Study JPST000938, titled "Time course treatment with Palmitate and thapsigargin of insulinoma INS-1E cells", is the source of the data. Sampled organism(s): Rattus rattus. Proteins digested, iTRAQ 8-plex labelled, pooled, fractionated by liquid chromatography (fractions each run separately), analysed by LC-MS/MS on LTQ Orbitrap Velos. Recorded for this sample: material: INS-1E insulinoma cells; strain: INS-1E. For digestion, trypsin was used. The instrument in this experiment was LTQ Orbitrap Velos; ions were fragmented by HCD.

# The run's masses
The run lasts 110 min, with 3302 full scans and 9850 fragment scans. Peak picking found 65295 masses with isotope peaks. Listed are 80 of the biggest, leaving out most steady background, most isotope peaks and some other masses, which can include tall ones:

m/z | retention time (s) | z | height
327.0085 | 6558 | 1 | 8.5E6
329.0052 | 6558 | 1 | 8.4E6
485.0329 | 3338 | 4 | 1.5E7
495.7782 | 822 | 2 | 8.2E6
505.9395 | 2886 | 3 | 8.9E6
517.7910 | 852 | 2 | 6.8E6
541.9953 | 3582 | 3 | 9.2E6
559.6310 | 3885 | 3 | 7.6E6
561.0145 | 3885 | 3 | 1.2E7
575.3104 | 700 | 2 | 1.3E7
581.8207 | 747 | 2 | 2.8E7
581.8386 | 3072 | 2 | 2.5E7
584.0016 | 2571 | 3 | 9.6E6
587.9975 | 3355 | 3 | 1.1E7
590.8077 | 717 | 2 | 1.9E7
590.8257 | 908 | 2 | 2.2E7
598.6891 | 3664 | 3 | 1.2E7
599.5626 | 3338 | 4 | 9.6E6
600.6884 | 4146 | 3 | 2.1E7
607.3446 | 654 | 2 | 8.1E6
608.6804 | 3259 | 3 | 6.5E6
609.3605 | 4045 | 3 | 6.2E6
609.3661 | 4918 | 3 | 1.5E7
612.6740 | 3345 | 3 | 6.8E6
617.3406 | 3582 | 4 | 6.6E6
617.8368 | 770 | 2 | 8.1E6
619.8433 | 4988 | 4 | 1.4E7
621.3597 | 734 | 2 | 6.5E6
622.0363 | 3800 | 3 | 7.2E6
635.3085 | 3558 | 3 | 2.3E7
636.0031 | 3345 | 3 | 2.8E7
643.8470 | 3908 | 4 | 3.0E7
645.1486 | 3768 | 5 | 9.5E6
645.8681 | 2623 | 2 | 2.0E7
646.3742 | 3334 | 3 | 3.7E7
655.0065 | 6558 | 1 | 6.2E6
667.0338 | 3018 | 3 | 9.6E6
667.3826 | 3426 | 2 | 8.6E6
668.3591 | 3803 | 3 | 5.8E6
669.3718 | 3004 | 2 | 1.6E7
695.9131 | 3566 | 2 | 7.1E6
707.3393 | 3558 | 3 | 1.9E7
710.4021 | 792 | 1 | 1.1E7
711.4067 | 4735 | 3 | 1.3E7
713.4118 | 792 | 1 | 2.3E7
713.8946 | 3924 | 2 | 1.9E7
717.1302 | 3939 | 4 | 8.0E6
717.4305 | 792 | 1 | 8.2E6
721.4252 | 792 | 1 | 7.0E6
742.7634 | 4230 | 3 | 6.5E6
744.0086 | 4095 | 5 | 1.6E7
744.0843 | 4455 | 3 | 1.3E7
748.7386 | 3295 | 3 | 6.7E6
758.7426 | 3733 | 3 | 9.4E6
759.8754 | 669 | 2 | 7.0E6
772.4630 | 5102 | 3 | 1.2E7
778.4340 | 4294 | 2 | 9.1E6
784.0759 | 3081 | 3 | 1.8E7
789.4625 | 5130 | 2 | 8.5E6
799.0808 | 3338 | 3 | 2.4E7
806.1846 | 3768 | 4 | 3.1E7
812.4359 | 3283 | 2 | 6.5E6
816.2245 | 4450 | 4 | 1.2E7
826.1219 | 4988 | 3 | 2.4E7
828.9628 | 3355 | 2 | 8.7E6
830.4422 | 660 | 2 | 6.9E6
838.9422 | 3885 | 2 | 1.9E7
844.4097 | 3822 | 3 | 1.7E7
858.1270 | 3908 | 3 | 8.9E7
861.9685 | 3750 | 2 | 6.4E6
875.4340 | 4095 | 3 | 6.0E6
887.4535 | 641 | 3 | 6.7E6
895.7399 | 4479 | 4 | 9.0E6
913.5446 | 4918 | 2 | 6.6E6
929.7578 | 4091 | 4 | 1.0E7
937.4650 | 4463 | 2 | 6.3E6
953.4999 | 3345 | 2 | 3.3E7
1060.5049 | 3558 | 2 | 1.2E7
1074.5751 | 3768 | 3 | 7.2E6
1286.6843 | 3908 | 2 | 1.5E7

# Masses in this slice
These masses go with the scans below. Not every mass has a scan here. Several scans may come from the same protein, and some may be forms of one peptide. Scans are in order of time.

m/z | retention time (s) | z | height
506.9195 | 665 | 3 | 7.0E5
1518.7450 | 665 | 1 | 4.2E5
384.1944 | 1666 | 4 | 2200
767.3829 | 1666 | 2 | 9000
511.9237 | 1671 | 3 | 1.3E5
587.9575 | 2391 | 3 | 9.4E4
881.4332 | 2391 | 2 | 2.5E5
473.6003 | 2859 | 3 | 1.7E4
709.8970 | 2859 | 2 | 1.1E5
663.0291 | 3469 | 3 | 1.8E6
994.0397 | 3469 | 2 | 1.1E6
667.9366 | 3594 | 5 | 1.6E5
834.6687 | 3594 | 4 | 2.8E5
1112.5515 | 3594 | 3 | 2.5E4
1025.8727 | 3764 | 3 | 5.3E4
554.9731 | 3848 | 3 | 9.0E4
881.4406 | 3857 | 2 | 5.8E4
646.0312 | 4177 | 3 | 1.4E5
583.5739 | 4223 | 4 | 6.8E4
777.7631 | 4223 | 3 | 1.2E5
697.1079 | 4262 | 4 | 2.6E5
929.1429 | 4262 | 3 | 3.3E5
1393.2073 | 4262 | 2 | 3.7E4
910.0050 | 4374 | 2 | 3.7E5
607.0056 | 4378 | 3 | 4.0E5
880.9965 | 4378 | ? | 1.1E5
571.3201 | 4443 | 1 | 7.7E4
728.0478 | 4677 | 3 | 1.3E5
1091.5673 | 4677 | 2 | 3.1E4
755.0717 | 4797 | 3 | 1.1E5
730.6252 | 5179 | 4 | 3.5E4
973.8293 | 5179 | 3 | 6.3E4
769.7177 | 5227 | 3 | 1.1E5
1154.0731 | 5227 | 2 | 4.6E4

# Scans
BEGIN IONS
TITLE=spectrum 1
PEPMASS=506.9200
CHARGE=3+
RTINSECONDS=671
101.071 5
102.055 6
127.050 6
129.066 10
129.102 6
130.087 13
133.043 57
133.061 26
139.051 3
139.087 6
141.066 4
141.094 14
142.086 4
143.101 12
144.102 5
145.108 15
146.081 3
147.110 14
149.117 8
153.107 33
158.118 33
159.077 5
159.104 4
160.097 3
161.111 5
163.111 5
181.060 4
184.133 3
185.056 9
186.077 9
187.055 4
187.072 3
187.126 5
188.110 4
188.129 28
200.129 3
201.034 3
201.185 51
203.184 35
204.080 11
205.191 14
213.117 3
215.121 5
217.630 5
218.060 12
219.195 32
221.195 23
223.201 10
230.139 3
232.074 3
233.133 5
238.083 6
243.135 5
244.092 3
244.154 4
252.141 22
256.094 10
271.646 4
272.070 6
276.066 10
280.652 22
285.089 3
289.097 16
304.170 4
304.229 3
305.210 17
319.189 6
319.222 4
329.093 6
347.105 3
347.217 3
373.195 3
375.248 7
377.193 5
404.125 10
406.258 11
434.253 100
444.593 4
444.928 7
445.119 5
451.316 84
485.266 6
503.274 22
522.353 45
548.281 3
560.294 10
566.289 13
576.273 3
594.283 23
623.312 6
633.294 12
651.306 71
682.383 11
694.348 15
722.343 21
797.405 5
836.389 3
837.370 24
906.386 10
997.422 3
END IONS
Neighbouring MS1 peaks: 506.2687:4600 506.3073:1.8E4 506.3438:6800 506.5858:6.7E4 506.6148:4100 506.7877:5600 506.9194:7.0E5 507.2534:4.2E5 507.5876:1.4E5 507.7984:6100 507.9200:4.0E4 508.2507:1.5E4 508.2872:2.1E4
Identified fragments: 451.316 is y1, 522.353 is y2, 682.383 is y3, 797.405 is y4, 434.253 is b1, 594.283 is b2, 651.306 is b3, 722.343 is b4, 837.370 is b5, 576.273 is b2-H2O, 633.294 is b3-H2O, 406.258 is a1, 566.289 is a2, 623.312 is a3, 694.348 is a4, 244.092 is internal-GAD, 289.097 is internal-C(+57.02)GA, 347.105 is internal-ADC(+57.02), 404.125 is internal-C(+57.02)GAD, 102.055 is immonium E, 133.043 is immonium C(cam), 305.210 is whole tag
Suggested sequence: (+304.21)-EC(+57.02)GADC(+57.02)AK(+304.21), 0.99
Source protein: N-acetylneuraminate-9-phosphate synthase (Nans, A0A8I6GKW3, Rattus norvegicus)

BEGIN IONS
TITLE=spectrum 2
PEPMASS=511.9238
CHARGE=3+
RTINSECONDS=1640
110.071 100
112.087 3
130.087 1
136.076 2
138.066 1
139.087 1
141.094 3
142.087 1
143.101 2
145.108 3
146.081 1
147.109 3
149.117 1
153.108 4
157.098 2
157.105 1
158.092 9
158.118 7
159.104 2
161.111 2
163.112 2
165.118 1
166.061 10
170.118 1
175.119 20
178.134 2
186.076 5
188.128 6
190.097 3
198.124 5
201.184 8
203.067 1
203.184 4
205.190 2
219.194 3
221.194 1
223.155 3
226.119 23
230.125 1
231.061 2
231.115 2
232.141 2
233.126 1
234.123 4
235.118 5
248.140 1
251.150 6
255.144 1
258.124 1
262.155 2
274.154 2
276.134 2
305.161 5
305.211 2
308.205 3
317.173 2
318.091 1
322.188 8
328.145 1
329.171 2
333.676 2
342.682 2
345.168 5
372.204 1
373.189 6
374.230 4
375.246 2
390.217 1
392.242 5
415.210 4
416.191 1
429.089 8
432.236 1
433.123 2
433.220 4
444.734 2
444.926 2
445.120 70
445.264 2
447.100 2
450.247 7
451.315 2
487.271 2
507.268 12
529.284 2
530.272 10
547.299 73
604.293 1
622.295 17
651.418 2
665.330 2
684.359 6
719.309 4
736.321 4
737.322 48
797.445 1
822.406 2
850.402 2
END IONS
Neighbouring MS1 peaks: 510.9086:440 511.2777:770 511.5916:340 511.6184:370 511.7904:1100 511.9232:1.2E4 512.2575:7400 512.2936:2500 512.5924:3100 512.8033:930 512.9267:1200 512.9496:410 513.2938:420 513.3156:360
Identified fragments: 175.119 is y1, 322.188 is y2, 450.247 is y3, 547.299 is y4, 274.154 is y4²⁺, 684.359 is y5, 342.682 is y5²⁺, 797.445 is y6, 392.242 is b1, 507.268 is b2, 622.295 is b3, 737.322 is b4, 850.402 is b5, 157.105 is y1-H2O, 158.092 is y1-NH3, 305.161 is y2-NH3, 432.236 is y3-H2O, 433.220 is y3-NH3, 529.284 is y4-H2O, 530.272 is y4-NH3, 604.293 is b3-H2O, 719.309 is b4-H2O, 822.406 is a5, 198.124 is internal-PQ-CO, 203.067 is internal-DD-CO, 223.155 is internal-IH-CO, 226.119 is internal-PQ, 231.061 is internal-DD, 235.118 is internal-HP, 248.140 is internal-QF-CO, 251.150 is internal-IH, 276.134 is internal-QF, 373.189 is internal-PQF, 110.071 is immonium H, 112.087 is immonium R-NH3, 305.211 is whole tag
Suggested sequence: (+304.21)-SDDDIHPQFR, 0.99
Source protein: Protein N-terminal glutamine amidohydrolase (Ntaq1, Q5BJV9, Rattus norvegicus)

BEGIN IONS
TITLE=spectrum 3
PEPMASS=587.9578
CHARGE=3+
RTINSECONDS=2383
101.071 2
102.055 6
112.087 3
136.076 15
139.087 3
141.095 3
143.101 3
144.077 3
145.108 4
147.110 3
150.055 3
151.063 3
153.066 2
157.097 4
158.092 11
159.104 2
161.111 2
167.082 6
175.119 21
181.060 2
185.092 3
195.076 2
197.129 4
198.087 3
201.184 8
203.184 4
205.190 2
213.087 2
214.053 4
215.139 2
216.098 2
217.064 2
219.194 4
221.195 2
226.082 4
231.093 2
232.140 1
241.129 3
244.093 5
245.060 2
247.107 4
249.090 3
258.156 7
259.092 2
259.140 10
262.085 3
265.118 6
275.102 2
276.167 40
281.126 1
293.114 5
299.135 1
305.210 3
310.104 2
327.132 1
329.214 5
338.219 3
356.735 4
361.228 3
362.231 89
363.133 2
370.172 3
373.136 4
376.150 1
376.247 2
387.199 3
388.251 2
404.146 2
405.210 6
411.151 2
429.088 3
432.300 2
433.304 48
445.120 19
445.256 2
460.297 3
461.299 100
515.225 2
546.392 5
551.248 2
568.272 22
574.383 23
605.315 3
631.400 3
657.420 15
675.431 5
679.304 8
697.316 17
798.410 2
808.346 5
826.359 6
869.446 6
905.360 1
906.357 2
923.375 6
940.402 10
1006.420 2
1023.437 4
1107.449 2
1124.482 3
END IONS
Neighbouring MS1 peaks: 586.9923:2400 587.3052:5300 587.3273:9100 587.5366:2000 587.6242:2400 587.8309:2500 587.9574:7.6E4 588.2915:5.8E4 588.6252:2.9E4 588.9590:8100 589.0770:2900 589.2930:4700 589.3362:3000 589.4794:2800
Identified fragments: 175.119 is y1, 276.167 is y2, 405.210 is y3, 568.272 is y4, 697.316 is y5, 826.359 is y6, 940.402 is y7, 362.231 is b1, 461.299 is b2, 574.383 is b3, 675.431 is b4, 158.092 is y1-NH3, 258.156 is y2-H2O, 259.140 is y2-NH3, 387.199 is y3-H2O, 551.248 is y4-NH3, 679.304 is y5-H2O, 808.346 is y6-H2O, 923.375 is y7-NH3, 1023.437 is y8-CH4SO, 1124.482 is y9-CH4SO, 657.420 is b4-H2O, 433.304 is a2, 546.392 is a3, 197.129 is internal-IT-H2O, 213.087 is internal-ET-H2O, 215.139 is internal-IT, 216.098 is internal-NE-CO, 226.082 is internal-NE-H2O, 231.093 is internal-ET, 244.093 is internal-NE, 249.090 is internal-TM(+15.99), 259.092 is internal-EE, 262.085 is internal-M(+15.99)N, 265.118 is internal-EY-CO, 275.102 is internal-EY-H2O, 293.114 is internal-EY, 363.133 is internal-TM(+15.99)N, 373.136 is internal-NEE, 102.055 is immonium E, 112.087 is immonium R-NH3, 136.076 is immonium Y, 305.210 is whole tag
Suggested sequence: (+304.21)-GVITM(+15.99)NEEYETR, 0.99
Source protein: Phosphatidylglycerophosphatase and protein-tyrosine phosphatase 1 (Ptpmt1, P0C089, Rattus norvegicus)

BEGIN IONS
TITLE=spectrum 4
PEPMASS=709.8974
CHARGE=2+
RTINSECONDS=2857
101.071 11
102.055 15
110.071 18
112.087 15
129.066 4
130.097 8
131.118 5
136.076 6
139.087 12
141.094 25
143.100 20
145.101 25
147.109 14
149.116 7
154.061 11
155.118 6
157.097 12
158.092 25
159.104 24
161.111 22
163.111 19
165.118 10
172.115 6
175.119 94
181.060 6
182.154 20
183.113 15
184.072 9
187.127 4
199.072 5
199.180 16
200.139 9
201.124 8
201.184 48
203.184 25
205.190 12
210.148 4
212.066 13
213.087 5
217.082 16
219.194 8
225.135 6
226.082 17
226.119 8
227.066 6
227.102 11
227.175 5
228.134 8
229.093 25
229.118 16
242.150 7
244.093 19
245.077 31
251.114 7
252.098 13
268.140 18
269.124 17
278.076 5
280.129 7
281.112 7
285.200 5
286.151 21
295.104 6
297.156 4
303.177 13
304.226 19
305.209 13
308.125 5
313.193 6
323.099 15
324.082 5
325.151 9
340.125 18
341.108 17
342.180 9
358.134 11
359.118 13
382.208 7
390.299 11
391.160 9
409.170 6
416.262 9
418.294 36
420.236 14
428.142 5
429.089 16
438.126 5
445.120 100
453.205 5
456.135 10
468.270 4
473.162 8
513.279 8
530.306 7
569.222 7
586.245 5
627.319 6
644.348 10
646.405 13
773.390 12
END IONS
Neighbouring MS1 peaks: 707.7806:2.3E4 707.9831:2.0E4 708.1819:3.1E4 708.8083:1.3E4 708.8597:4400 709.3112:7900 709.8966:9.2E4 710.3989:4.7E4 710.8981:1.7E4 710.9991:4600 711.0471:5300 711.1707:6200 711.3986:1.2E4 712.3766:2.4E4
Identified fragments: 175.119 is y1, 303.177 is y2, 416.262 is y3, 530.306 is y4, 644.348 is y5, 773.390 is y6, 418.294 is b1, 646.405 is b3, 158.092 is y1-NH3, 286.151 is y2-NH3, 513.279 is y4-NH3, 627.319 is y5-NH3, 390.299 is a1, 101.071 is immonium Q, 102.055 is immonium E, 112.087 is immonium R-NH3, 305.209 is whole tag
Suggested sequence: (+304.21)-IIDENNLQR, 0.99
Source protein: Ac2-233 (Igtp, Q7TPJ1, Rattus norvegicus)

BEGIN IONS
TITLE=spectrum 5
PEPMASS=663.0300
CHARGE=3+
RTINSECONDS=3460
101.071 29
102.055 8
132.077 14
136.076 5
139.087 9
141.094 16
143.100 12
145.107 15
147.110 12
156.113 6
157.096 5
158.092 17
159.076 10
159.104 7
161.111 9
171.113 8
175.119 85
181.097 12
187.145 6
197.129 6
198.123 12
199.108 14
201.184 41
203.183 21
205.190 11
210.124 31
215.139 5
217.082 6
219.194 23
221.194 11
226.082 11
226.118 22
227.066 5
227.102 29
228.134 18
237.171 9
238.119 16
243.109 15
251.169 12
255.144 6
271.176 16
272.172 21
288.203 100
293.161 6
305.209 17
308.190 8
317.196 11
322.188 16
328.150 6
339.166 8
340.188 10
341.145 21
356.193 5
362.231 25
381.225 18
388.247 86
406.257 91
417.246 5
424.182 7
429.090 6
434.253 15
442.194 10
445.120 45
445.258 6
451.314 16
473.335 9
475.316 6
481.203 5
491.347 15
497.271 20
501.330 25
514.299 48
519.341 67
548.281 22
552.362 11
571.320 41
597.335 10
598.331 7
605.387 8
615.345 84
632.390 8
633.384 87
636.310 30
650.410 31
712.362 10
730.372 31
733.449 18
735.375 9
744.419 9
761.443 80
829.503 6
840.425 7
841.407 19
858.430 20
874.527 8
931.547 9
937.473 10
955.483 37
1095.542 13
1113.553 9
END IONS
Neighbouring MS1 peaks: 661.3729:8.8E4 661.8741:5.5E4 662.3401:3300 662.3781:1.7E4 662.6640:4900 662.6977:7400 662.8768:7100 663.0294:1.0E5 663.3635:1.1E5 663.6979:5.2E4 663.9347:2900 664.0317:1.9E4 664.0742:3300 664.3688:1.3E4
Identified fragments: 175.119 is y1, 288.203 is y2, 417.246 is y3, 514.299 is y4, 615.345 is y5, 730.372 is y6, 858.430 is y7, 955.483 is y8, 1113.553 is y10, 406.257 is b1, 519.341 is b2, 633.384 is b3, 761.443 is b4, 874.527 is b5, 931.547 is b6, 158.092 is y1-NH3, 271.176 is y2-NH3, 497.271 is y4-NH3, 597.335 is y5-H2O, 712.362 is y6-H2O, 840.425 is y7-H2O, 841.407 is y7-NH3, 937.473 is y8-H2O, 1095.542 is y10-H2O, 548.281 is y10-H2O²⁺, 501.330 is b2-H2O, 744.419 is b4-NH3, 491.347 is a2, 605.387 is a3, 733.449 is a4, 159.076 is internal-GT, 171.113 is internal-LG, 181.097 is internal-TP-H2O, 198.123 is internal-PQ-CO, 199.108 is internal-TP, 217.082 is internal-DT, 226.118 is internal-PQ, 227.102 is internal-PE, 228.134 is internal-LN, 243.109 is internal-NQ, 328.150 is internal-TPE, 340.188 is internal-PEL, 341.145 is internal-PQD, 356.193 is internal-LNQ, 442.194 is internal-TPQD, 101.071 is immonium Q, 102.055 is immonium E, 305.209 is whole tag, 598.331 is y5-H2O 13C
Suggested sequence: (+304.21)-TLNQLGTPQDTPELR, 0.99
Source protein: Syntaxin-7 (Stx7, O70257, Rattus norvegicus)

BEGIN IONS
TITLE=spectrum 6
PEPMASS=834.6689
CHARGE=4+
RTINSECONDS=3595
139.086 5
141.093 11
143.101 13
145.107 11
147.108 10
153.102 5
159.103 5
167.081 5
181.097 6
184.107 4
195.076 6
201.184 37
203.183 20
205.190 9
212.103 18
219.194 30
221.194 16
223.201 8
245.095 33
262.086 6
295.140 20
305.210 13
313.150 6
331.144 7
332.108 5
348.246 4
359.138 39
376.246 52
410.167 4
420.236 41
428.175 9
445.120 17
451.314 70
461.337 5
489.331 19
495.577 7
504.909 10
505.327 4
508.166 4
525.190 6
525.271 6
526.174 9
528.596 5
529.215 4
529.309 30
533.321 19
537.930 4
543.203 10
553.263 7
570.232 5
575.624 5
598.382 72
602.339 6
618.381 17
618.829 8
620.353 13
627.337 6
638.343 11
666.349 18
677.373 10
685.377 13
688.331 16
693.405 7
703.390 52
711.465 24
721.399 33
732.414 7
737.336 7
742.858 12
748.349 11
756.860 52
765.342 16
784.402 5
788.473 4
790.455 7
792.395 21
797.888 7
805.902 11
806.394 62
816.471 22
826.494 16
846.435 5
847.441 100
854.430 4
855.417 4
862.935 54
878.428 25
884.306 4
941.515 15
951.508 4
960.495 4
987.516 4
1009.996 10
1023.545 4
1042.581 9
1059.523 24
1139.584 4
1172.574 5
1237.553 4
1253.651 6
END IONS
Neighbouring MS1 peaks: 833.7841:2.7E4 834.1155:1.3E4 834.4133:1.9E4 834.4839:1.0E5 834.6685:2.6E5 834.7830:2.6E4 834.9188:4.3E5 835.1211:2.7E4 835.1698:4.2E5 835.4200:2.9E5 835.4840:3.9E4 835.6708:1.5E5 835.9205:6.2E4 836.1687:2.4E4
Identified fragments: 451.314 is y1, 598.382 is y2, 711.465 is y3, 826.494 is y4, 941.515 is y5, 1042.581 is y6, 1253.651 is y8, 627.337 is y8²⁺, 376.246 is b1, 489.331 is b2, 618.381 is b3, 732.414 is b4, 847.441 is b5, 1059.523 is b7, 688.331 is b9²⁺, 756.860 is b10²⁺, 504.909 is b10³⁺, 806.394 is b11²⁺, 537.930 is b11³⁺, 862.935 is b12²⁺, 575.624 is b12³⁺, 1139.584 is y7-NH3, 618.829 is y8-NH3²⁺, 748.349 is b10-NH3²⁺, 797.888 is b11-NH3²⁺, 854.430 is b12-NH3²⁺, 348.246 is a1, 461.337 is a2, 184.107 is internal-NP-CO, 212.103 is internal-NP, 245.095 is internal-PM(+15.99), 262.086 is internal-M(+15.99)N, 295.140 is internal-PNT-H2O, 313.150 is internal-PNT, 332.108 is internal-TDD, 359.138 is internal-PM(+15.99)N, 428.175 is internal-PNTD, 529.215 is internal-PDC(+57.02)R, 543.203 is internal-PNTDD, 553.263 is internal-C(+57.02)RHV, 570.232 is internal-PM(+15.99)NPN, 765.342 is internal-PDC(+57.02)RHV, 305.210 is whole tag
Suggested sequence: (+304.21)-ALENDPDC(+57.02)RHVIPM(+15.99)NPNTDDLFK(+304.21), 0.99
Source protein: Plastin-3 (Pls3, Q63598, Rattus norvegicus)

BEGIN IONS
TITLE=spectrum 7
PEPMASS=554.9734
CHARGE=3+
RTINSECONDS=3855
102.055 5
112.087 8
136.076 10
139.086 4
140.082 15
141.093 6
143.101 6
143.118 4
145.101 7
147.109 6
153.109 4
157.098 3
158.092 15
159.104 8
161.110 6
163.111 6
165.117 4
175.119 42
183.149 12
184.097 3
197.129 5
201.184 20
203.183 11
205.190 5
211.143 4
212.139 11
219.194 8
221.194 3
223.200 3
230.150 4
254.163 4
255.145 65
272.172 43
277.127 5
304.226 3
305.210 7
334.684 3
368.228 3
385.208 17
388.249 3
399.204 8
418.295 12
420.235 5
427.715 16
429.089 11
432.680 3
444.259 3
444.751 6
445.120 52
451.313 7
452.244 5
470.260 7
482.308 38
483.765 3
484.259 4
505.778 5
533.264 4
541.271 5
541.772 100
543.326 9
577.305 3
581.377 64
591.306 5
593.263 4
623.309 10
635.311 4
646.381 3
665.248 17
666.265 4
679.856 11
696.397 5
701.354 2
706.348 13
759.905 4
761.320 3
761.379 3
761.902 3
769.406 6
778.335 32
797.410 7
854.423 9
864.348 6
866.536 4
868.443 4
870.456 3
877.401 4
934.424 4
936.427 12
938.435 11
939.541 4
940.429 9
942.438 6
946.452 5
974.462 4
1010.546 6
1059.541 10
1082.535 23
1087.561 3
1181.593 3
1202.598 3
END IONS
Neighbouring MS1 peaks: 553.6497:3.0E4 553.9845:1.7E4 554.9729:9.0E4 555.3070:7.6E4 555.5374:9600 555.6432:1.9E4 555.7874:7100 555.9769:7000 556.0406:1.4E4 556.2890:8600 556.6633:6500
Identified fragments: 175.119 is y1, 272.172 is y2, 482.308 is y4, 581.377 is y5, 696.397 is y6, 623.309 is y12²⁺, 418.295 is b1, 646.381 is b4, 797.410 is b5, 854.423 is b6, 1082.535 is b8, 1181.593 is b9, 158.092 is y1-NH3, 254.163 is y2-H2O, 255.145 is y2-NH3, 368.228 is y3-NH3, 769.406 is a5, 385.208 is internal-GIDV, 112.087 is immonium R-NH3, 305.210 is whole tag
Suggested sequence: (+304.21)-IGGNEGIDVPIPR plus a sodium ion in place of a proton (+21.982 Da), site not determined, 0.90
Source protein: Far upstream element-binding protein 1 (Fubp1, Q32PX7, Rattus norvegicus)

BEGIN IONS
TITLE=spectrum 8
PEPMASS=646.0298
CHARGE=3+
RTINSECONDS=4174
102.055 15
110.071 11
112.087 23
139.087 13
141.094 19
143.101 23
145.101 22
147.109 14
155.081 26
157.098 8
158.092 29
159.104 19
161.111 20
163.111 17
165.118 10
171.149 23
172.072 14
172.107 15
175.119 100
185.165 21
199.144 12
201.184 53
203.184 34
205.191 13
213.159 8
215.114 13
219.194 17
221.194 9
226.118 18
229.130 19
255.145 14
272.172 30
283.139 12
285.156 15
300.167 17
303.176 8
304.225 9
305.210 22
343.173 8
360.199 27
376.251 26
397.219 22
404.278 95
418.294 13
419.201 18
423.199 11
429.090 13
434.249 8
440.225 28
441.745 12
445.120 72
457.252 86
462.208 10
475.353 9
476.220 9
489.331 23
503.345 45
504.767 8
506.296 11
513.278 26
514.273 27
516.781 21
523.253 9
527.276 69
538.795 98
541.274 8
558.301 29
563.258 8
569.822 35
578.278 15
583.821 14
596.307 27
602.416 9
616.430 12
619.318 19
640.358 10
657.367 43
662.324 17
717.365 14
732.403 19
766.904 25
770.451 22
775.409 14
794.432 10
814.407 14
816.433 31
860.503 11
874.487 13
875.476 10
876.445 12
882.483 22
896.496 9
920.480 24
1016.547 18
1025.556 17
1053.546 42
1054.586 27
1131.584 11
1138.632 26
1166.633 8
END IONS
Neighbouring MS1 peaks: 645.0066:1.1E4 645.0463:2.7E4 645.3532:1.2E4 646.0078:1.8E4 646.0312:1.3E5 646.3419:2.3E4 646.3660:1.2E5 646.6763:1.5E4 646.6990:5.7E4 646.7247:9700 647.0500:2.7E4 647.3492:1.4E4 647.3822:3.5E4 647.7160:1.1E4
Identified fragments: 175.119 is y1, 303.176 is y3, 360.199 is y4, 457.252 is y5, 229.130 is y5²⁺, 558.301 is y6, 657.367 is y7, 770.451 is y8, 1054.586 is y11, 596.307 is y12²⁺, 717.365 is y14²⁺, 766.904 is y15²⁺, 404.278 is b1, 503.345 is b2, 616.430 is b3, 882.483 is b5, 1053.546 is b7, 1166.633 is b8, 158.092 is y1-NH3, 215.114 is y2-NH3, 343.173 is y4-NH3, 440.225 is y5-NH3, 541.274 is y6-NH3, 475.353 is a2, 1025.556 is a7, 1138.632 is a8, 640.358 is precursor-NH3³⁺, 226.118 is internal-PGA, 283.139 is internal-PGAG, 285.156 is internal-GNL, 102.055 is immonium E, 112.087 is immonium R-NH3, 305.210 is whole tag
Suggested sequence: (+304.21)-VVLEDGNLLVTPGAGR with a sodium ion in place of a proton (+21.982 Da) (unlocalised), 0.90
Source protein: Dihydropyrimidinase-related protein 4 (Dpysl4, Q62951, Rattus norvegicus)

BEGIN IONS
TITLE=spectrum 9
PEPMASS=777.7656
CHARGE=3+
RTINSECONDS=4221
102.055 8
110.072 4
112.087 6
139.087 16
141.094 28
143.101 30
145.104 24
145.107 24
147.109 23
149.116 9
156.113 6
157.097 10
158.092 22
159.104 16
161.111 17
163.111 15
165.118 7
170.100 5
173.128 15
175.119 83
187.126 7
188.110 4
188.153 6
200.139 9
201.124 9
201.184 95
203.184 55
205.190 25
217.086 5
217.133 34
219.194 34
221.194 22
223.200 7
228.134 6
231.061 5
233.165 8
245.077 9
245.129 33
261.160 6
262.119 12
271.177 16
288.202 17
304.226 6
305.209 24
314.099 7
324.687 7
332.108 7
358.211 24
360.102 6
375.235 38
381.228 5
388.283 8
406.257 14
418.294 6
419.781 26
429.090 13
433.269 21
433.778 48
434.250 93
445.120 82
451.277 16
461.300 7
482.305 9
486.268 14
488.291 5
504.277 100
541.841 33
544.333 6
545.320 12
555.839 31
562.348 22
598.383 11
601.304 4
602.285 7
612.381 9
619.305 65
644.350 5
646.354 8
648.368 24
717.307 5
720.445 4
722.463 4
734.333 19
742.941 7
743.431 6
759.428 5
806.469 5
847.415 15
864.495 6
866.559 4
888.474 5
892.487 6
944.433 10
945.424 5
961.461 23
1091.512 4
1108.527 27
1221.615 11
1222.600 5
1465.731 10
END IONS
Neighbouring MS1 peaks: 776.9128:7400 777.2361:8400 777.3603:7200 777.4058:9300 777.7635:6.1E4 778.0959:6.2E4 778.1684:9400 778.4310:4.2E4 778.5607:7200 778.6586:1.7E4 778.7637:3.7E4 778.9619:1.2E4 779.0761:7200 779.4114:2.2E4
Identified fragments: 175.119 is y1, 288.202 is y2, 375.235 is y3, 504.277 is y4, 619.305 is y5, 734.333 is y6, 847.415 is y7, 961.461 is y8, 1108.527 is y9, 1221.615 is y10, 1465.731 is y12, 434.250 is b1, 866.559 is b2, 433.778 is b2²⁺, 482.305 is b3²⁺, 555.839 is b4²⁺, 612.381 is b5²⁺, 742.941 is b7²⁺, 158.092 is y1-NH3, 271.177 is y2-NH3, 358.211 is y3-NH3, 486.268 is y4-H2O, 602.285 is y5-NH3, 717.307 is y6-NH3, 944.433 is y8-NH3, 1091.512 is y9-NH3, 406.257 is a1, 173.128 is internal-SI-CO, 200.139 is internal-NL-CO, 201.124 is internal-SI, 217.086 is internal-ES, 217.133 is internal-PF-CO, 228.134 is internal-NL, 231.061 is internal-DD, 233.165 is internal-FL-CO, 245.077 is internal-DE, 245.129 is internal-PF, 261.160 is internal-FL, 262.119 is internal-FN, 314.099 is internal-DES-H2O, 332.108 is internal-DES, 360.102 is internal-DDE, 488.291 is internal-LFNL, 102.055 is immonium E, 112.087 is immonium R-NH3, 305.209 is whole tag, 743.431 is b7²⁺ 13C, 945.424 is y8-NH3 13C, 1222.600 is y10 13C
Suggested sequence: (+304.21)-EK(+304.21)PFLFNLDDESIR, 0.99
Source protein: RCG43087, isoform CRA_a (Plekha2, A6IW22, Rattus norvegicus)

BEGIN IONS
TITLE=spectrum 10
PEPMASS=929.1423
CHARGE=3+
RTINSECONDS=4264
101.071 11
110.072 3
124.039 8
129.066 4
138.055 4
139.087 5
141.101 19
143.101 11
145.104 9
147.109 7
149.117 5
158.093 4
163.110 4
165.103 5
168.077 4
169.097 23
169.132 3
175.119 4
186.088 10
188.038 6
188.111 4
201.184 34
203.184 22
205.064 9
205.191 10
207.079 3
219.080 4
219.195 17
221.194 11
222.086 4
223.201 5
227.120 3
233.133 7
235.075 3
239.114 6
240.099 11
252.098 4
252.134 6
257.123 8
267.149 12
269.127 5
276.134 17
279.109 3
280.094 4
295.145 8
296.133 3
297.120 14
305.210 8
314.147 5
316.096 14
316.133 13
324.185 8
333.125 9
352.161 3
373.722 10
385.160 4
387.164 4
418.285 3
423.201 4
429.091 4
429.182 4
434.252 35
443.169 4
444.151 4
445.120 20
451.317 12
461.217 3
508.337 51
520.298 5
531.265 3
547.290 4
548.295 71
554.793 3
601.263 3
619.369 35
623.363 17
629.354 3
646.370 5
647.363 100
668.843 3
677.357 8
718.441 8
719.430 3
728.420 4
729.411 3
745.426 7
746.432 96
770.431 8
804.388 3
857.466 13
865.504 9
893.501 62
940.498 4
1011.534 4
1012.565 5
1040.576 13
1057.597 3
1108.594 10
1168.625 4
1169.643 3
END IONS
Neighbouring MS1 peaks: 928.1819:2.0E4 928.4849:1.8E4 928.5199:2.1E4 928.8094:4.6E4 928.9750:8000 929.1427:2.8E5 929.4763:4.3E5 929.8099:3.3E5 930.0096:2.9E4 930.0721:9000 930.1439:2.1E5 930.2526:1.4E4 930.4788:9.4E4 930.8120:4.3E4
Identified fragments: 451.317 is y1, 508.337 is y2, 623.363 is y3, 770.431 is y4, 857.466 is y5, 434.252 is b1, 548.295 is b2, 647.363 is b3, 746.432 is b4, 893.501 is b5, 1040.576 is b6, 1168.625 is b7, 940.498 is y6-CH4SO, 1011.534 is y7-CH4SO, 1108.594 is y8-CH4SO, 531.265 is b2-NH3, 629.354 is b3-H2O, 728.420 is b4-H2O, 729.411 is b4-NH3, 520.298 is a2, 619.369 is a3, 718.441 is a4, 865.504 is a5, 1012.565 is a6, 141.101 is internal-PA-CO, 158.093 is internal-QG-CO, 169.097 is internal-PA, 186.088 is internal-QG, 205.064 is internal-GM(+15.99), 207.079 is internal-M(+15.99)S-CO, 219.080 is internal-AM(+15.99), 235.075 is internal-M(+15.99)S, 257.123 is internal-QQ, 267.149 is internal-FF-CO, 276.134 is internal-FQ, 295.145 is internal-FF, 314.147 is internal-QQG, 316.133 is internal-PAM(+15.99), 333.125 is internal-QGM(+15.99), 423.201 is internal-FFQ, 461.217 is internal-FQQG, 101.071 is immonium Q, 305.210 is whole tag, 1169.643 is b7 13C
Suggested sequence: (+304.21)-ENVVFFQQGM(+15.99)LPAM(+15.99)SFDGK(+304.21), 0.99
Source protein: UDP-N-acetylglucosamine pyrophosphorylase 1 (Uap1, D3ZF39, Rattus norvegicus)

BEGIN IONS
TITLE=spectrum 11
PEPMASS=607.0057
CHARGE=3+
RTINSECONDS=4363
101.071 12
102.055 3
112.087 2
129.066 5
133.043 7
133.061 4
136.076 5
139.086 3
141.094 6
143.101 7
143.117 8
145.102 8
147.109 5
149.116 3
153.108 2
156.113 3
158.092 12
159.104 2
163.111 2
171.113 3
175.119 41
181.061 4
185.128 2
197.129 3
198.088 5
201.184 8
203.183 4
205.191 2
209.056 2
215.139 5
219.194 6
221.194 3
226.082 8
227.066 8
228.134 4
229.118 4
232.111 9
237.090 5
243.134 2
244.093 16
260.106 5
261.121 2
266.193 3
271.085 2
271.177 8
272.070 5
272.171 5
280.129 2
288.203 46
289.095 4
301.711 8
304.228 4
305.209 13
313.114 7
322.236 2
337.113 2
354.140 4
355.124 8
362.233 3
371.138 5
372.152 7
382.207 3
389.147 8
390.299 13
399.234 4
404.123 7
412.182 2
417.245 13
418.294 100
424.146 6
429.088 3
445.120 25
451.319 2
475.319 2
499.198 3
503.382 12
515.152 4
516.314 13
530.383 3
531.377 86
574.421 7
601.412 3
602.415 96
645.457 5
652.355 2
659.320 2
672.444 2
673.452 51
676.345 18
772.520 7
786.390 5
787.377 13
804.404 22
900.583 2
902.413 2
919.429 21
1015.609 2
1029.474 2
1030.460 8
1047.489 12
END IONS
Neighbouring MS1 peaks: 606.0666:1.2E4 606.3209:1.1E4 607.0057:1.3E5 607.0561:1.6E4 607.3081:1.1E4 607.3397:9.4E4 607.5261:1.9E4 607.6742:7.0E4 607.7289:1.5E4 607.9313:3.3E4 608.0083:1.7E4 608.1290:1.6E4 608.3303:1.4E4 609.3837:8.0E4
Identified fragments: 175.119 is y1, 288.203 is y2, 417.245 is y3, 516.314 is y4, 676.345 is y5, 804.404 is y6, 919.429 is y7, 1047.489 is y8, 418.294 is b1, 531.377 is b2, 602.415 is b3, 673.452 is b4, 772.520 is b5, 900.583 is b6, 1015.609 is b7, 158.092 is y1-NH3, 271.177 is y2-NH3, 399.234 is y3-H2O, 659.320 is y5-NH3, 786.390 is y6-H2O, 787.377 is y6-NH3, 1029.474 is y8-H2O, 1030.460 is y8-NH3, 390.299 is a1, 503.382 is a2, 574.421 is a3, 645.457 is a4, 143.117 is internal-AV-CO, 171.113 is internal-AV, 185.128 is internal-LA, 215.139 is internal-EI-CO, 228.134 is internal-VQ, 229.118 is internal-VE, 232.111 is internal-C(+57.02)V-CO, 243.134 is internal-EI, 244.093 is internal-QD, 260.106 is internal-C(+57.02)V, 289.095 is internal-QC(+57.02), 371.138 is internal-C(+57.02)VE-H2O, 372.152 is internal-QDQ, 389.147 is internal-C(+57.02)VE, 404.123 is internal-DQC(+57.02), 101.071 is immonium Q, 102.055 is immonium E, 112.087 is immonium R-NH3, 133.043 is immonium C(cam), 305.209 is whole tag
Suggested sequence: (+304.21)-LLAAVQDQC(+57.02)VEIR, 0.99
Source protein: NBAS subunit of NRZ tethering complex (Nbas, F1M0U5, Rattus norvegicus)

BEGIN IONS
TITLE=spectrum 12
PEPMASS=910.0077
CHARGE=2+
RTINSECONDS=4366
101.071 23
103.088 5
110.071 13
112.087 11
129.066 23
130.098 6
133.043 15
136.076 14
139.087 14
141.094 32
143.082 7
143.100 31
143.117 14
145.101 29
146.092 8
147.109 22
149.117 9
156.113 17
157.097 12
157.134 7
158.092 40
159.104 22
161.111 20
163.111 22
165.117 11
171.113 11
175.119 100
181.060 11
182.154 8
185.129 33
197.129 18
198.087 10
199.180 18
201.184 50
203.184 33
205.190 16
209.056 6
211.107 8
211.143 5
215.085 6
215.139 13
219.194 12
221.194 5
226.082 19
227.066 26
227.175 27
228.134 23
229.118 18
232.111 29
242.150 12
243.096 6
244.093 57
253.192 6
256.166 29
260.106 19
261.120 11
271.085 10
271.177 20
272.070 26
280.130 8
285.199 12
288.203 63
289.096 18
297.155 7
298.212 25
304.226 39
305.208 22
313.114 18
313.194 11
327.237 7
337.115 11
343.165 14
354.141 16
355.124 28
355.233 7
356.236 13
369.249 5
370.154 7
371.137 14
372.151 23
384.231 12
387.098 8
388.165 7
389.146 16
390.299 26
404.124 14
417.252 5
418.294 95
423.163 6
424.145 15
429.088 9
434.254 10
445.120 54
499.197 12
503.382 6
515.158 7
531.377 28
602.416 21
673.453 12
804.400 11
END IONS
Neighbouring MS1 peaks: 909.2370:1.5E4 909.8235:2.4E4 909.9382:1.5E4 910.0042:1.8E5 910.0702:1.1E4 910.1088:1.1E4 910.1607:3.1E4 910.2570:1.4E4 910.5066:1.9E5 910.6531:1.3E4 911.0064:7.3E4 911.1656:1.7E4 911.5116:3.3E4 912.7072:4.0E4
Same neutral mass as scan 11, in a different charge state and at about the same time. The peaks in common include that scan's b1, b2, b3, b4, y1, y2, y3 and y6.
Identified fragments: 175.119 is y1, 288.203 is y2, 417.252 is y3, 804.400 is y6, 418.294 is b1, 531.377 is b2, 602.416 is b3, 673.453 is b4, 158.092 is y1-NH3, 271.177 is y2-NH3, 390.299 is a1, 503.382 is a2, 242.150 is internal-AAV, 256.166 is internal-LAA, 343.165 is internal-VQD, 355.233 is internal-LAAV, 371.137 is internal-C(+57.02)VE-H2O, 372.151 is internal-QDQ, 388.165 is internal-QC(+57.02)V, 389.146 is internal-C(+57.02)VE, 404.124 is internal-DQC(+57.02), 101.071 is immonium Q, 112.087 is immonium R-NH3, 133.043 is immonium C(cam), 305.208 is whole tag
Suggested sequence: (+304.21)-LLAAVQDQC(+57.02)VEIR, 0.99
Source protein: NBAS subunit of NRZ tethering complex (Nbas, F1M0U5, Rattus norvegicus)

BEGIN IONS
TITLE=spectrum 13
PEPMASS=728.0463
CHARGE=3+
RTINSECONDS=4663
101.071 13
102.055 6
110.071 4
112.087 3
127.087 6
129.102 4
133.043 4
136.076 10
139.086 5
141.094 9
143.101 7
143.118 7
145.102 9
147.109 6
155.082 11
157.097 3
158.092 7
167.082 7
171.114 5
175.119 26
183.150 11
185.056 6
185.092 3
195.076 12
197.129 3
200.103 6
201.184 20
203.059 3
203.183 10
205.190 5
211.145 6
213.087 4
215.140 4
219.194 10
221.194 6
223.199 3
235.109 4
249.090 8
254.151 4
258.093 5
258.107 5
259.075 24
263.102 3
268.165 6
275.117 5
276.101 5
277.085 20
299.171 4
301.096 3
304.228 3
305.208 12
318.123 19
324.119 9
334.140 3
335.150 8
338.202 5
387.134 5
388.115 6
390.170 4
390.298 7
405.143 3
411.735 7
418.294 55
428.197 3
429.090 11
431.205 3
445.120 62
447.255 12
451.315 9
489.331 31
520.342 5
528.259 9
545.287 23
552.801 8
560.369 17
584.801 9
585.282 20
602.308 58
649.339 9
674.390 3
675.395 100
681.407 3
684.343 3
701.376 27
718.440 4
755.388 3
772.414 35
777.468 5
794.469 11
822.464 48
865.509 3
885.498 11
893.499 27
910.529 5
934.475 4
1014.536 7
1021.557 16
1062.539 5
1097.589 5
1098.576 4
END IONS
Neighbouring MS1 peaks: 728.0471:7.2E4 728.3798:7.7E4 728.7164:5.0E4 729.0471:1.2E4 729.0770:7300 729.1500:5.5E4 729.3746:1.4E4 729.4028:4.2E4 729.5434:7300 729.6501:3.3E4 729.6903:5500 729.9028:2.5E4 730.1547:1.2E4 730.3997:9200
Identified fragments: 175.119 is y1, 335.150 is y2, 545.287 is y4, 602.308 is y5, 701.376 is y6, 772.414 is y7, 885.498 is y8, 1014.536 is y9, 418.294 is b1, 489.331 is b2, 560.369 is b3, 675.395 is b4, 822.464 is b5, 893.499 is b6, 1021.557 is b7, 158.092 is y1-NH3, 318.123 is y2-NH3, 431.205 is y3-NH3, 528.259 is y4-NH3, 585.282 is y5-NH3, 684.343 is y6-NH3, 755.388 is y7-NH3, 390.298 is a1, 794.469 is a5, 865.509 is a6, 127.087 is internal-GP-CO, 129.102 is internal-VG-CO, 143.118 is internal-AV-CO, 155.082 is internal-GP, 157.097 is internal-VG, 171.114 is internal-AV, 183.150 is internal-PL-CO, 200.103 is internal-AQ, 211.145 is internal-PL, 235.109 is internal-DF-CO, 249.090 is internal-M(+15.99)E-CO, 254.151 is internal-VGP, 258.107 is internal-AAD, 259.075 is internal-M(+15.99)E-H2O, 263.102 is internal-DF, 268.165 is internal-GPL, 276.101 is internal-QM(+15.99), 277.085 is internal-M(+15.99)E, 334.140 is internal-ADF, 387.134 is internal-QM(+15.99)E-H2O, 390.170 is internal-M(+15.99)EL, 405.143 is internal-QM(+15.99)E, 428.197 is internal-GPLC(+57.02), 101.071 is immonium Q, 102.055 is immonium E, 112.087 is immonium R-NH3, 133.043 is immonium C(cam), 305.208 is whole tag
Suggested sequence: (+304.21)-LAADFAQM(+15.99)ELAVGPLC(+57.02)R, 0.99
Source protein: Conserved oligomeric Golgi complex subunit 5 (Cog5, A0A8I6G993, Rattus norvegicus)

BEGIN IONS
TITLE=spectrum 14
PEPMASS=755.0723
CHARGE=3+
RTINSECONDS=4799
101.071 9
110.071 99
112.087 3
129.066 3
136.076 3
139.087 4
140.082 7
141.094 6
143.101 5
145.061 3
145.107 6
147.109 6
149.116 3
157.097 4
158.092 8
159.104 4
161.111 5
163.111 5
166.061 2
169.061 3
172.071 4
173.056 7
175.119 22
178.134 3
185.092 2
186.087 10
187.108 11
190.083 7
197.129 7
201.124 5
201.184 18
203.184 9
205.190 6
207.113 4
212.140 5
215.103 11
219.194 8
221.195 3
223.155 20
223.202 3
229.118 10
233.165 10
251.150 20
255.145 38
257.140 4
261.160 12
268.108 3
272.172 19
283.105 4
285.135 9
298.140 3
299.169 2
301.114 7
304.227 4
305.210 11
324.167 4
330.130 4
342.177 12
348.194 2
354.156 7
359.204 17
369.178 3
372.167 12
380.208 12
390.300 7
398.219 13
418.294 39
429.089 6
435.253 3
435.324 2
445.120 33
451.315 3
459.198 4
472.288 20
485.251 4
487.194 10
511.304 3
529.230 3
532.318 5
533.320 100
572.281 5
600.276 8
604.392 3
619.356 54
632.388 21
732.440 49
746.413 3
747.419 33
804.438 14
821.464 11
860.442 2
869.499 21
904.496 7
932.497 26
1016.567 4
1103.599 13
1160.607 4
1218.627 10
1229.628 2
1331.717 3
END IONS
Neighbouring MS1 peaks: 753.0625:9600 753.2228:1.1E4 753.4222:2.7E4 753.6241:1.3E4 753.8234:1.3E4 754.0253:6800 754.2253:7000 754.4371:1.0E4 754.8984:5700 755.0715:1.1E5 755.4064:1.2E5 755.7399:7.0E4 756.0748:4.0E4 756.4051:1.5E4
Identified fragments: 175.119 is y1, 272.172 is y2, 359.204 is y3, 472.288 is y4, 619.356 is y5, 732.440 is y6, 869.499 is y7, 435.253 is y7²⁺, 1016.567 is y8, 1103.599 is y9, 1218.627 is y10, 1331.717 is y11, 418.294 is b1, 533.320 is b2, 632.388 is b3, 747.419 is b4, 804.438 is b5, 932.497 is b6, 1160.607 is b8, 158.092 is y1-NH3, 255.145 is y2-NH3, 342.177 is y3-NH3, 1229.628 is b9-H2O, 390.300 is a1, 604.392 is a3, 904.496 is a6, 145.061 is internal-DG-CO, 157.097 is internal-SP-CO, 173.056 is internal-DG, 185.092 is internal-SP, 186.087 is internal-GQ, 187.108 is internal-DV-CO, 201.124 is internal-LS, 215.103 is internal-DV, 223.155 is internal-HL-CO, 229.118 is internal-ID, 233.165 is internal-LF-CO, 251.150 is internal-HL, 257.140 is internal-FH-CO, 261.160 is internal-LF, 285.135 is internal-FH, 299.169 is internal-GQI, 301.114 is internal-DGQ, 330.130 is internal-DVD, 348.194 is internal-FLS, 354.156 is internal-SFH-H2O, 372.167 is internal-SFH, 398.219 is internal-FHL, 485.251 is internal-SFHL, 487.194 is internal-DSFH, 511.304 is internal-HLFL, 101.071 is immonium Q, 110.071 is immonium H, 112.087 is immonium R-NH3, 305.210 is whole tag
Suggested sequence: (+304.21)-LDVDGQIDSFHLFLSPR, 0.99
Source protein: Autophagy related 2B (Atg2b, F1MAF8, Rattus norvegicus)

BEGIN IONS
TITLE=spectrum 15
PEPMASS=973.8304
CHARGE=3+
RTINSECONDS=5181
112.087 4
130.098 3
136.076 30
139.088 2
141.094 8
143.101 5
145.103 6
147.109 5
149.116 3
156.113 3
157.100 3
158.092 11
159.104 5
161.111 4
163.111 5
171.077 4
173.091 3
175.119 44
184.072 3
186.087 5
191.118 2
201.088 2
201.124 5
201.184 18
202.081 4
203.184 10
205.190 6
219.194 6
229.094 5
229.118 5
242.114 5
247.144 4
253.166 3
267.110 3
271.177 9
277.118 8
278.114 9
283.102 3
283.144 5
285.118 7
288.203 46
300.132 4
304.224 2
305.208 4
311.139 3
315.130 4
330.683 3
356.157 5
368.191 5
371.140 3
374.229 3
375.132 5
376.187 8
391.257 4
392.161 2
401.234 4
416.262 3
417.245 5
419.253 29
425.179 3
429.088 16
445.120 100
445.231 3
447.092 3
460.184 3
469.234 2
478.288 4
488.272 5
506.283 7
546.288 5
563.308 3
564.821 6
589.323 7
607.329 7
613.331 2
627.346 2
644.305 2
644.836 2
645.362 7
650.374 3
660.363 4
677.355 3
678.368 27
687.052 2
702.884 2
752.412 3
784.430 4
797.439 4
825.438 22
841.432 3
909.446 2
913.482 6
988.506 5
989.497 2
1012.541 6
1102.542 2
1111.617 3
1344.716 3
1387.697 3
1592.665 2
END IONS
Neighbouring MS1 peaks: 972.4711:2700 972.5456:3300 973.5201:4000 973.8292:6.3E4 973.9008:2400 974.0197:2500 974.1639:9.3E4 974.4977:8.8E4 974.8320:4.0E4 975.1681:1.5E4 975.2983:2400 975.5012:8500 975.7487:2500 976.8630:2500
Identified fragments: 175.119 is y1, 288.203 is y2, 417.245 is y3, 546.288 is y4, 645.362 is y5, 401.234 is y6²⁺, 564.821 is y9²⁺, 702.884 is y11²⁺, 752.412 is y12²⁺, 419.253 is b1, 506.283 is b2, 607.329 is b3, 678.368 is b4, 825.438 is b5, 988.506 is b6, 1102.542 is b7, 158.092 is y1-NH3, 271.177 is y2-NH3, 627.346 is y5-H2O, 784.430 is y6-NH3, 913.482 is y7-NH3, 1012.541 is y8-NH3, 1111.617 is y9-NH3, 1387.697 is y11-NH3, 488.272 is b2-H2O, 589.323 is b3-H2O, 660.363 is b4-H2O, 391.257 is a1, 478.288 is a2, 650.374 is a4, 797.439 is a5, 173.091 is internal-TA, 186.087 is internal-NA, 201.088 is internal-AE, 201.124 is internal-EV-CO, 229.094 is internal-NN, 229.118 is internal-EV, 247.144 is internal-VF, 277.118 is internal-FE, 278.114 is internal-YN, 283.144 is internal-FY-CO, 300.132 is internal-NNA, 311.139 is internal-FY, 315.130 is internal-NAE, 376.187 is internal-EVF, 392.161 is internal-YNN, 425.179 is internal-FYN, 112.087 is immonium R-NH3, 136.076 is immonium Y, 305.208 is whole tag, 989.497 is b6 13C
Suggested sequence: (+304.21)-NSTAFYNNAEVFEVVERVEELR, 0.99
Source protein: Helicase with zinc finger (Helz, A0A8I6AMR5, Rattus norvegicus)

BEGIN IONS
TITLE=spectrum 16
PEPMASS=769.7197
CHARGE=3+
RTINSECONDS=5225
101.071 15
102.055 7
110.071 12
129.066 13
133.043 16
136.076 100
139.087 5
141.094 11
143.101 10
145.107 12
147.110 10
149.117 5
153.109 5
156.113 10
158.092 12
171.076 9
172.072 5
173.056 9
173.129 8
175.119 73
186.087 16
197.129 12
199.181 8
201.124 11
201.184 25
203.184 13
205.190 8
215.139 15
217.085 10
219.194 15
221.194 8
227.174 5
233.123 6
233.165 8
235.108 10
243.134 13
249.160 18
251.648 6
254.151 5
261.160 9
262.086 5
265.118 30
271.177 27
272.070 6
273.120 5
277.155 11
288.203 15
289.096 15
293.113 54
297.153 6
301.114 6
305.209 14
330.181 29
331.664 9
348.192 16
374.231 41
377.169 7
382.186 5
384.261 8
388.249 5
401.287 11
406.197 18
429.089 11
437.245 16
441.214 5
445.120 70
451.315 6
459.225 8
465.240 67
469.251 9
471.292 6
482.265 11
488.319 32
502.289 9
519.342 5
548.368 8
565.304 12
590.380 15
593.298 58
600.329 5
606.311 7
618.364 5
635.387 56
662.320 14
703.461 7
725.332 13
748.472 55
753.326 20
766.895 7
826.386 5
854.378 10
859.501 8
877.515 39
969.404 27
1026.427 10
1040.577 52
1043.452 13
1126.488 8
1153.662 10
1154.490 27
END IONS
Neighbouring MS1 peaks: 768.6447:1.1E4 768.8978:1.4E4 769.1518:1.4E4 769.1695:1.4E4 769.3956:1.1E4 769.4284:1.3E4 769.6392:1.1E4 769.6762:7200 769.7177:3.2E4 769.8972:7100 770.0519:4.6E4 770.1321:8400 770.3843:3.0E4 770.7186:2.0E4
Identified fragments: 175.119 is y1, 288.203 is y2, 401.287 is y3, 488.319 is y4, 635.387 is y5, 748.472 is y6, 877.515 is y7, 1040.577 is y8, 1153.662 is y9, 465.240 is b1, 593.298 is b2, 753.326 is b3, 854.378 is b4, 969.404 is b5, 1026.427 is b6, 1154.490 is b7, 158.092 is y1-NH3, 271.177 is y2-NH3, 384.261 is y3-NH3, 471.292 is y4-NH3, 618.364 is y5-NH3, 859.501 is y7-H2O, 437.245 is a1, 565.304 is a2, 725.332 is a3, 826.386 is a4, 1126.488 is a7, 173.056 is internal-DG, 173.129 is internal-SL-CO, 186.087 is internal-GQ, 199.181 is internal-LI-CO, 201.124 is internal-SL, 215.139 is internal-EI-CO, 217.085 is internal-TD, 227.174 is internal-LI, 233.165 is internal-IF-CO, 235.108 is internal-FS, 243.134 is internal-EI, 249.160 is internal-IY-CO, 261.160 is internal-IF, 262.086 is internal-C(+57.02)T, 265.118 is internal-YE-CO, 277.155 is internal-IY, 289.096 is internal-QC(+57.02), 293.113 is internal-YE, 301.114 is internal-DGQ, 330.181 is internal-IFS-H2O, 348.192 is internal-IFS, 406.197 is internal-IYE, 101.071 is immonium Q, 102.055 is immonium E, 133.043 is immonium C(cam), 136.076 is immonium Y, 305.209 is whole tag
Suggested sequence: (+304.21)-C(+57.02)QC(+57.02)TDGQIYEIFSLIR, 0.99
Source protein: Dihydropyrimidinase-related protein 4 (Dpysl4, Q62951, Rattus norvegicus)

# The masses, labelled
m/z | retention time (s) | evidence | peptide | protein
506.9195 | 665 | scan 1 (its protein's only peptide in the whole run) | (+304.21)-EC(+57.02)GADC(+57.02)AK(+304.21) | Nans (rests on one peptide)
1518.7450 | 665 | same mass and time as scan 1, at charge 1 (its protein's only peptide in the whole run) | (+304.21)-EC(+57.02)GADC(+57.02)AK(+304.21) | Nans (rests on one peptide)
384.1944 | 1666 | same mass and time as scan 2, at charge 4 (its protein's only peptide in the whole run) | (+304.21)-SDDDIHPQFR | Ntaq1 (rests on one peptide)
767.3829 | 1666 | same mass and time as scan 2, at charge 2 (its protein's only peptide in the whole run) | (+304.21)-SDDDIHPQFR | Ntaq1 (rests on one peptide)
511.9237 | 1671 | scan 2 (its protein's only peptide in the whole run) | (+304.21)-SDDDIHPQFR | Ntaq1 (rests on one peptide)
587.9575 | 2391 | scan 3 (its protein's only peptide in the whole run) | (+304.21)-GVITM(+15.99)NEEYETR | Ptpmt1 (rests on one peptide)
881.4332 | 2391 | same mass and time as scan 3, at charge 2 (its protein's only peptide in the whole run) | (+304.21)-GVITM(+15.99)NEEYETR | Ptpmt1 (rests on one peptide)
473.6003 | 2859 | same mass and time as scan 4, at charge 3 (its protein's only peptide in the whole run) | (+304.21)-IIDENNLQR | Igtp (rests on one peptide)
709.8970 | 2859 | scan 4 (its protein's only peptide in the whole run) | (+304.21)-IIDENNLQR | Igtp (rests on one peptide)
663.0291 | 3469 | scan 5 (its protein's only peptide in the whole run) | (+304.21)-TLNQLGTPQDTPELR | Stx7 (rests on one peptide)
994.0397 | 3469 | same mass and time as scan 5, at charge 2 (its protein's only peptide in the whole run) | (+304.21)-TLNQLGTPQDTPELR | Stx7 (rests on one peptide)
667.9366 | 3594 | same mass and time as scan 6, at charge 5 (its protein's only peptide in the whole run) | (+304.21)-ALENDPDC(+57.02)RHVIPM(+15.99)NPNTDDLFK(+304.21) | Pls3 (rests on one peptide)
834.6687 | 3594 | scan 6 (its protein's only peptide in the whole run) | (+304.21)-ALENDPDC(+57.02)RHVIPM(+15.99)NPNTDDLFK(+304.21) | Pls3 (rests on one peptide)
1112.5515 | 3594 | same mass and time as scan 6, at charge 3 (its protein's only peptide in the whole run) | (+304.21)-ALENDPDC(+57.02)RHVIPM(+15.99)NPNTDDLFK(+304.21) | Pls3 (rests on one peptide)
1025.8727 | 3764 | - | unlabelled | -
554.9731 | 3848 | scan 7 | (+304.21)-IGGNEGIDVPIPR plus a sodium ion in place of a proton (+21.982 Da), site not determined | Fubp1
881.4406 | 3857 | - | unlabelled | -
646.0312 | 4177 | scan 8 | (+304.21)-VVLEDGNLLVTPGAGR, carrying a sodium ion in place of a proton (+21.982 Da) at an undetermined site | Dpysl4
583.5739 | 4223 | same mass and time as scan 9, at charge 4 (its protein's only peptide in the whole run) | (+304.21)-EK(+304.21)PFLFNLDDESIR | Plekha2 (rests on one peptide)
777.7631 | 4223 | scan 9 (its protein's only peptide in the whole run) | (+304.21)-EK(+304.21)PFLFNLDDESIR | Plekha2 (rests on one peptide)
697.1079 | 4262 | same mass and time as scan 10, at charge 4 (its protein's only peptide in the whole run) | (+304.21)-ENVVFFQQGM(+15.99)LPAM(+15.99)SFDGK(+304.21) | Uap1 (rests on one peptide)
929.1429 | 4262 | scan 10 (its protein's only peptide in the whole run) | (+304.21)-ENVVFFQQGM(+15.99)LPAM(+15.99)SFDGK(+304.21) | Uap1 (rests on one peptide)
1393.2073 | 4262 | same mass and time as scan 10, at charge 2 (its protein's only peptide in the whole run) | (+304.21)-ENVVFFQQGM(+15.99)LPAM(+15.99)SFDGK(+304.21) | Uap1 (rests on one peptide)
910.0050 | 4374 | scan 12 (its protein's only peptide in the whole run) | (+304.21)-LLAAVQDQC(+57.02)VEIR | Nbas (rests on one peptide)
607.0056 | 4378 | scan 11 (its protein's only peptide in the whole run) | (+304.21)-LLAAVQDQC(+57.02)VEIR | Nbas (rests on one peptide)
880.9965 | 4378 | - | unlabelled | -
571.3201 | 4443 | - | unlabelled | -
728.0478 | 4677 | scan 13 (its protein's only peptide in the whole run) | (+304.21)-LAADFAQM(+15.99)ELAVGPLC(+57.02)R | Cog5 (rests on one peptide)
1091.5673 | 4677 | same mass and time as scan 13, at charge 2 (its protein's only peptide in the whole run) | (+304.21)-LAADFAQM(+15.99)ELAVGPLC(+57.02)R | Cog5 (rests on one peptide)
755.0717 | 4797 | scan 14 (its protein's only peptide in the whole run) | (+304.21)-LDVDGQIDSFHLFLSPR | Atg2b (rests on one peptide)
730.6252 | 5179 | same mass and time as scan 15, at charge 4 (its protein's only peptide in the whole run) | (+304.21)-NSTAFYNNAEVFEVVERVEELR | Helz (rests on one peptide)
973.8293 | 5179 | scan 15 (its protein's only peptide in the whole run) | (+304.21)-NSTAFYNNAEVFEVVERVEELR | Helz (rests on one peptide)
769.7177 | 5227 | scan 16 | (+304.21)-C(+57.02)QC(+57.02)TDGQIYEIFSLIR | Dpysl4
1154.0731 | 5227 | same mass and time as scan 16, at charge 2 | (+304.21)-C(+57.02)QC(+57.02)TDGQIYEIFSLIR | Dpysl4

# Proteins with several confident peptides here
- Scans 8 and 16: 2 peptides of Dihydropyrimidinase-related protein 4 (Dpysl4, Q62951, Rattus norvegicus). These scans cover residues 166-181 and 444-459 of its 564 residues.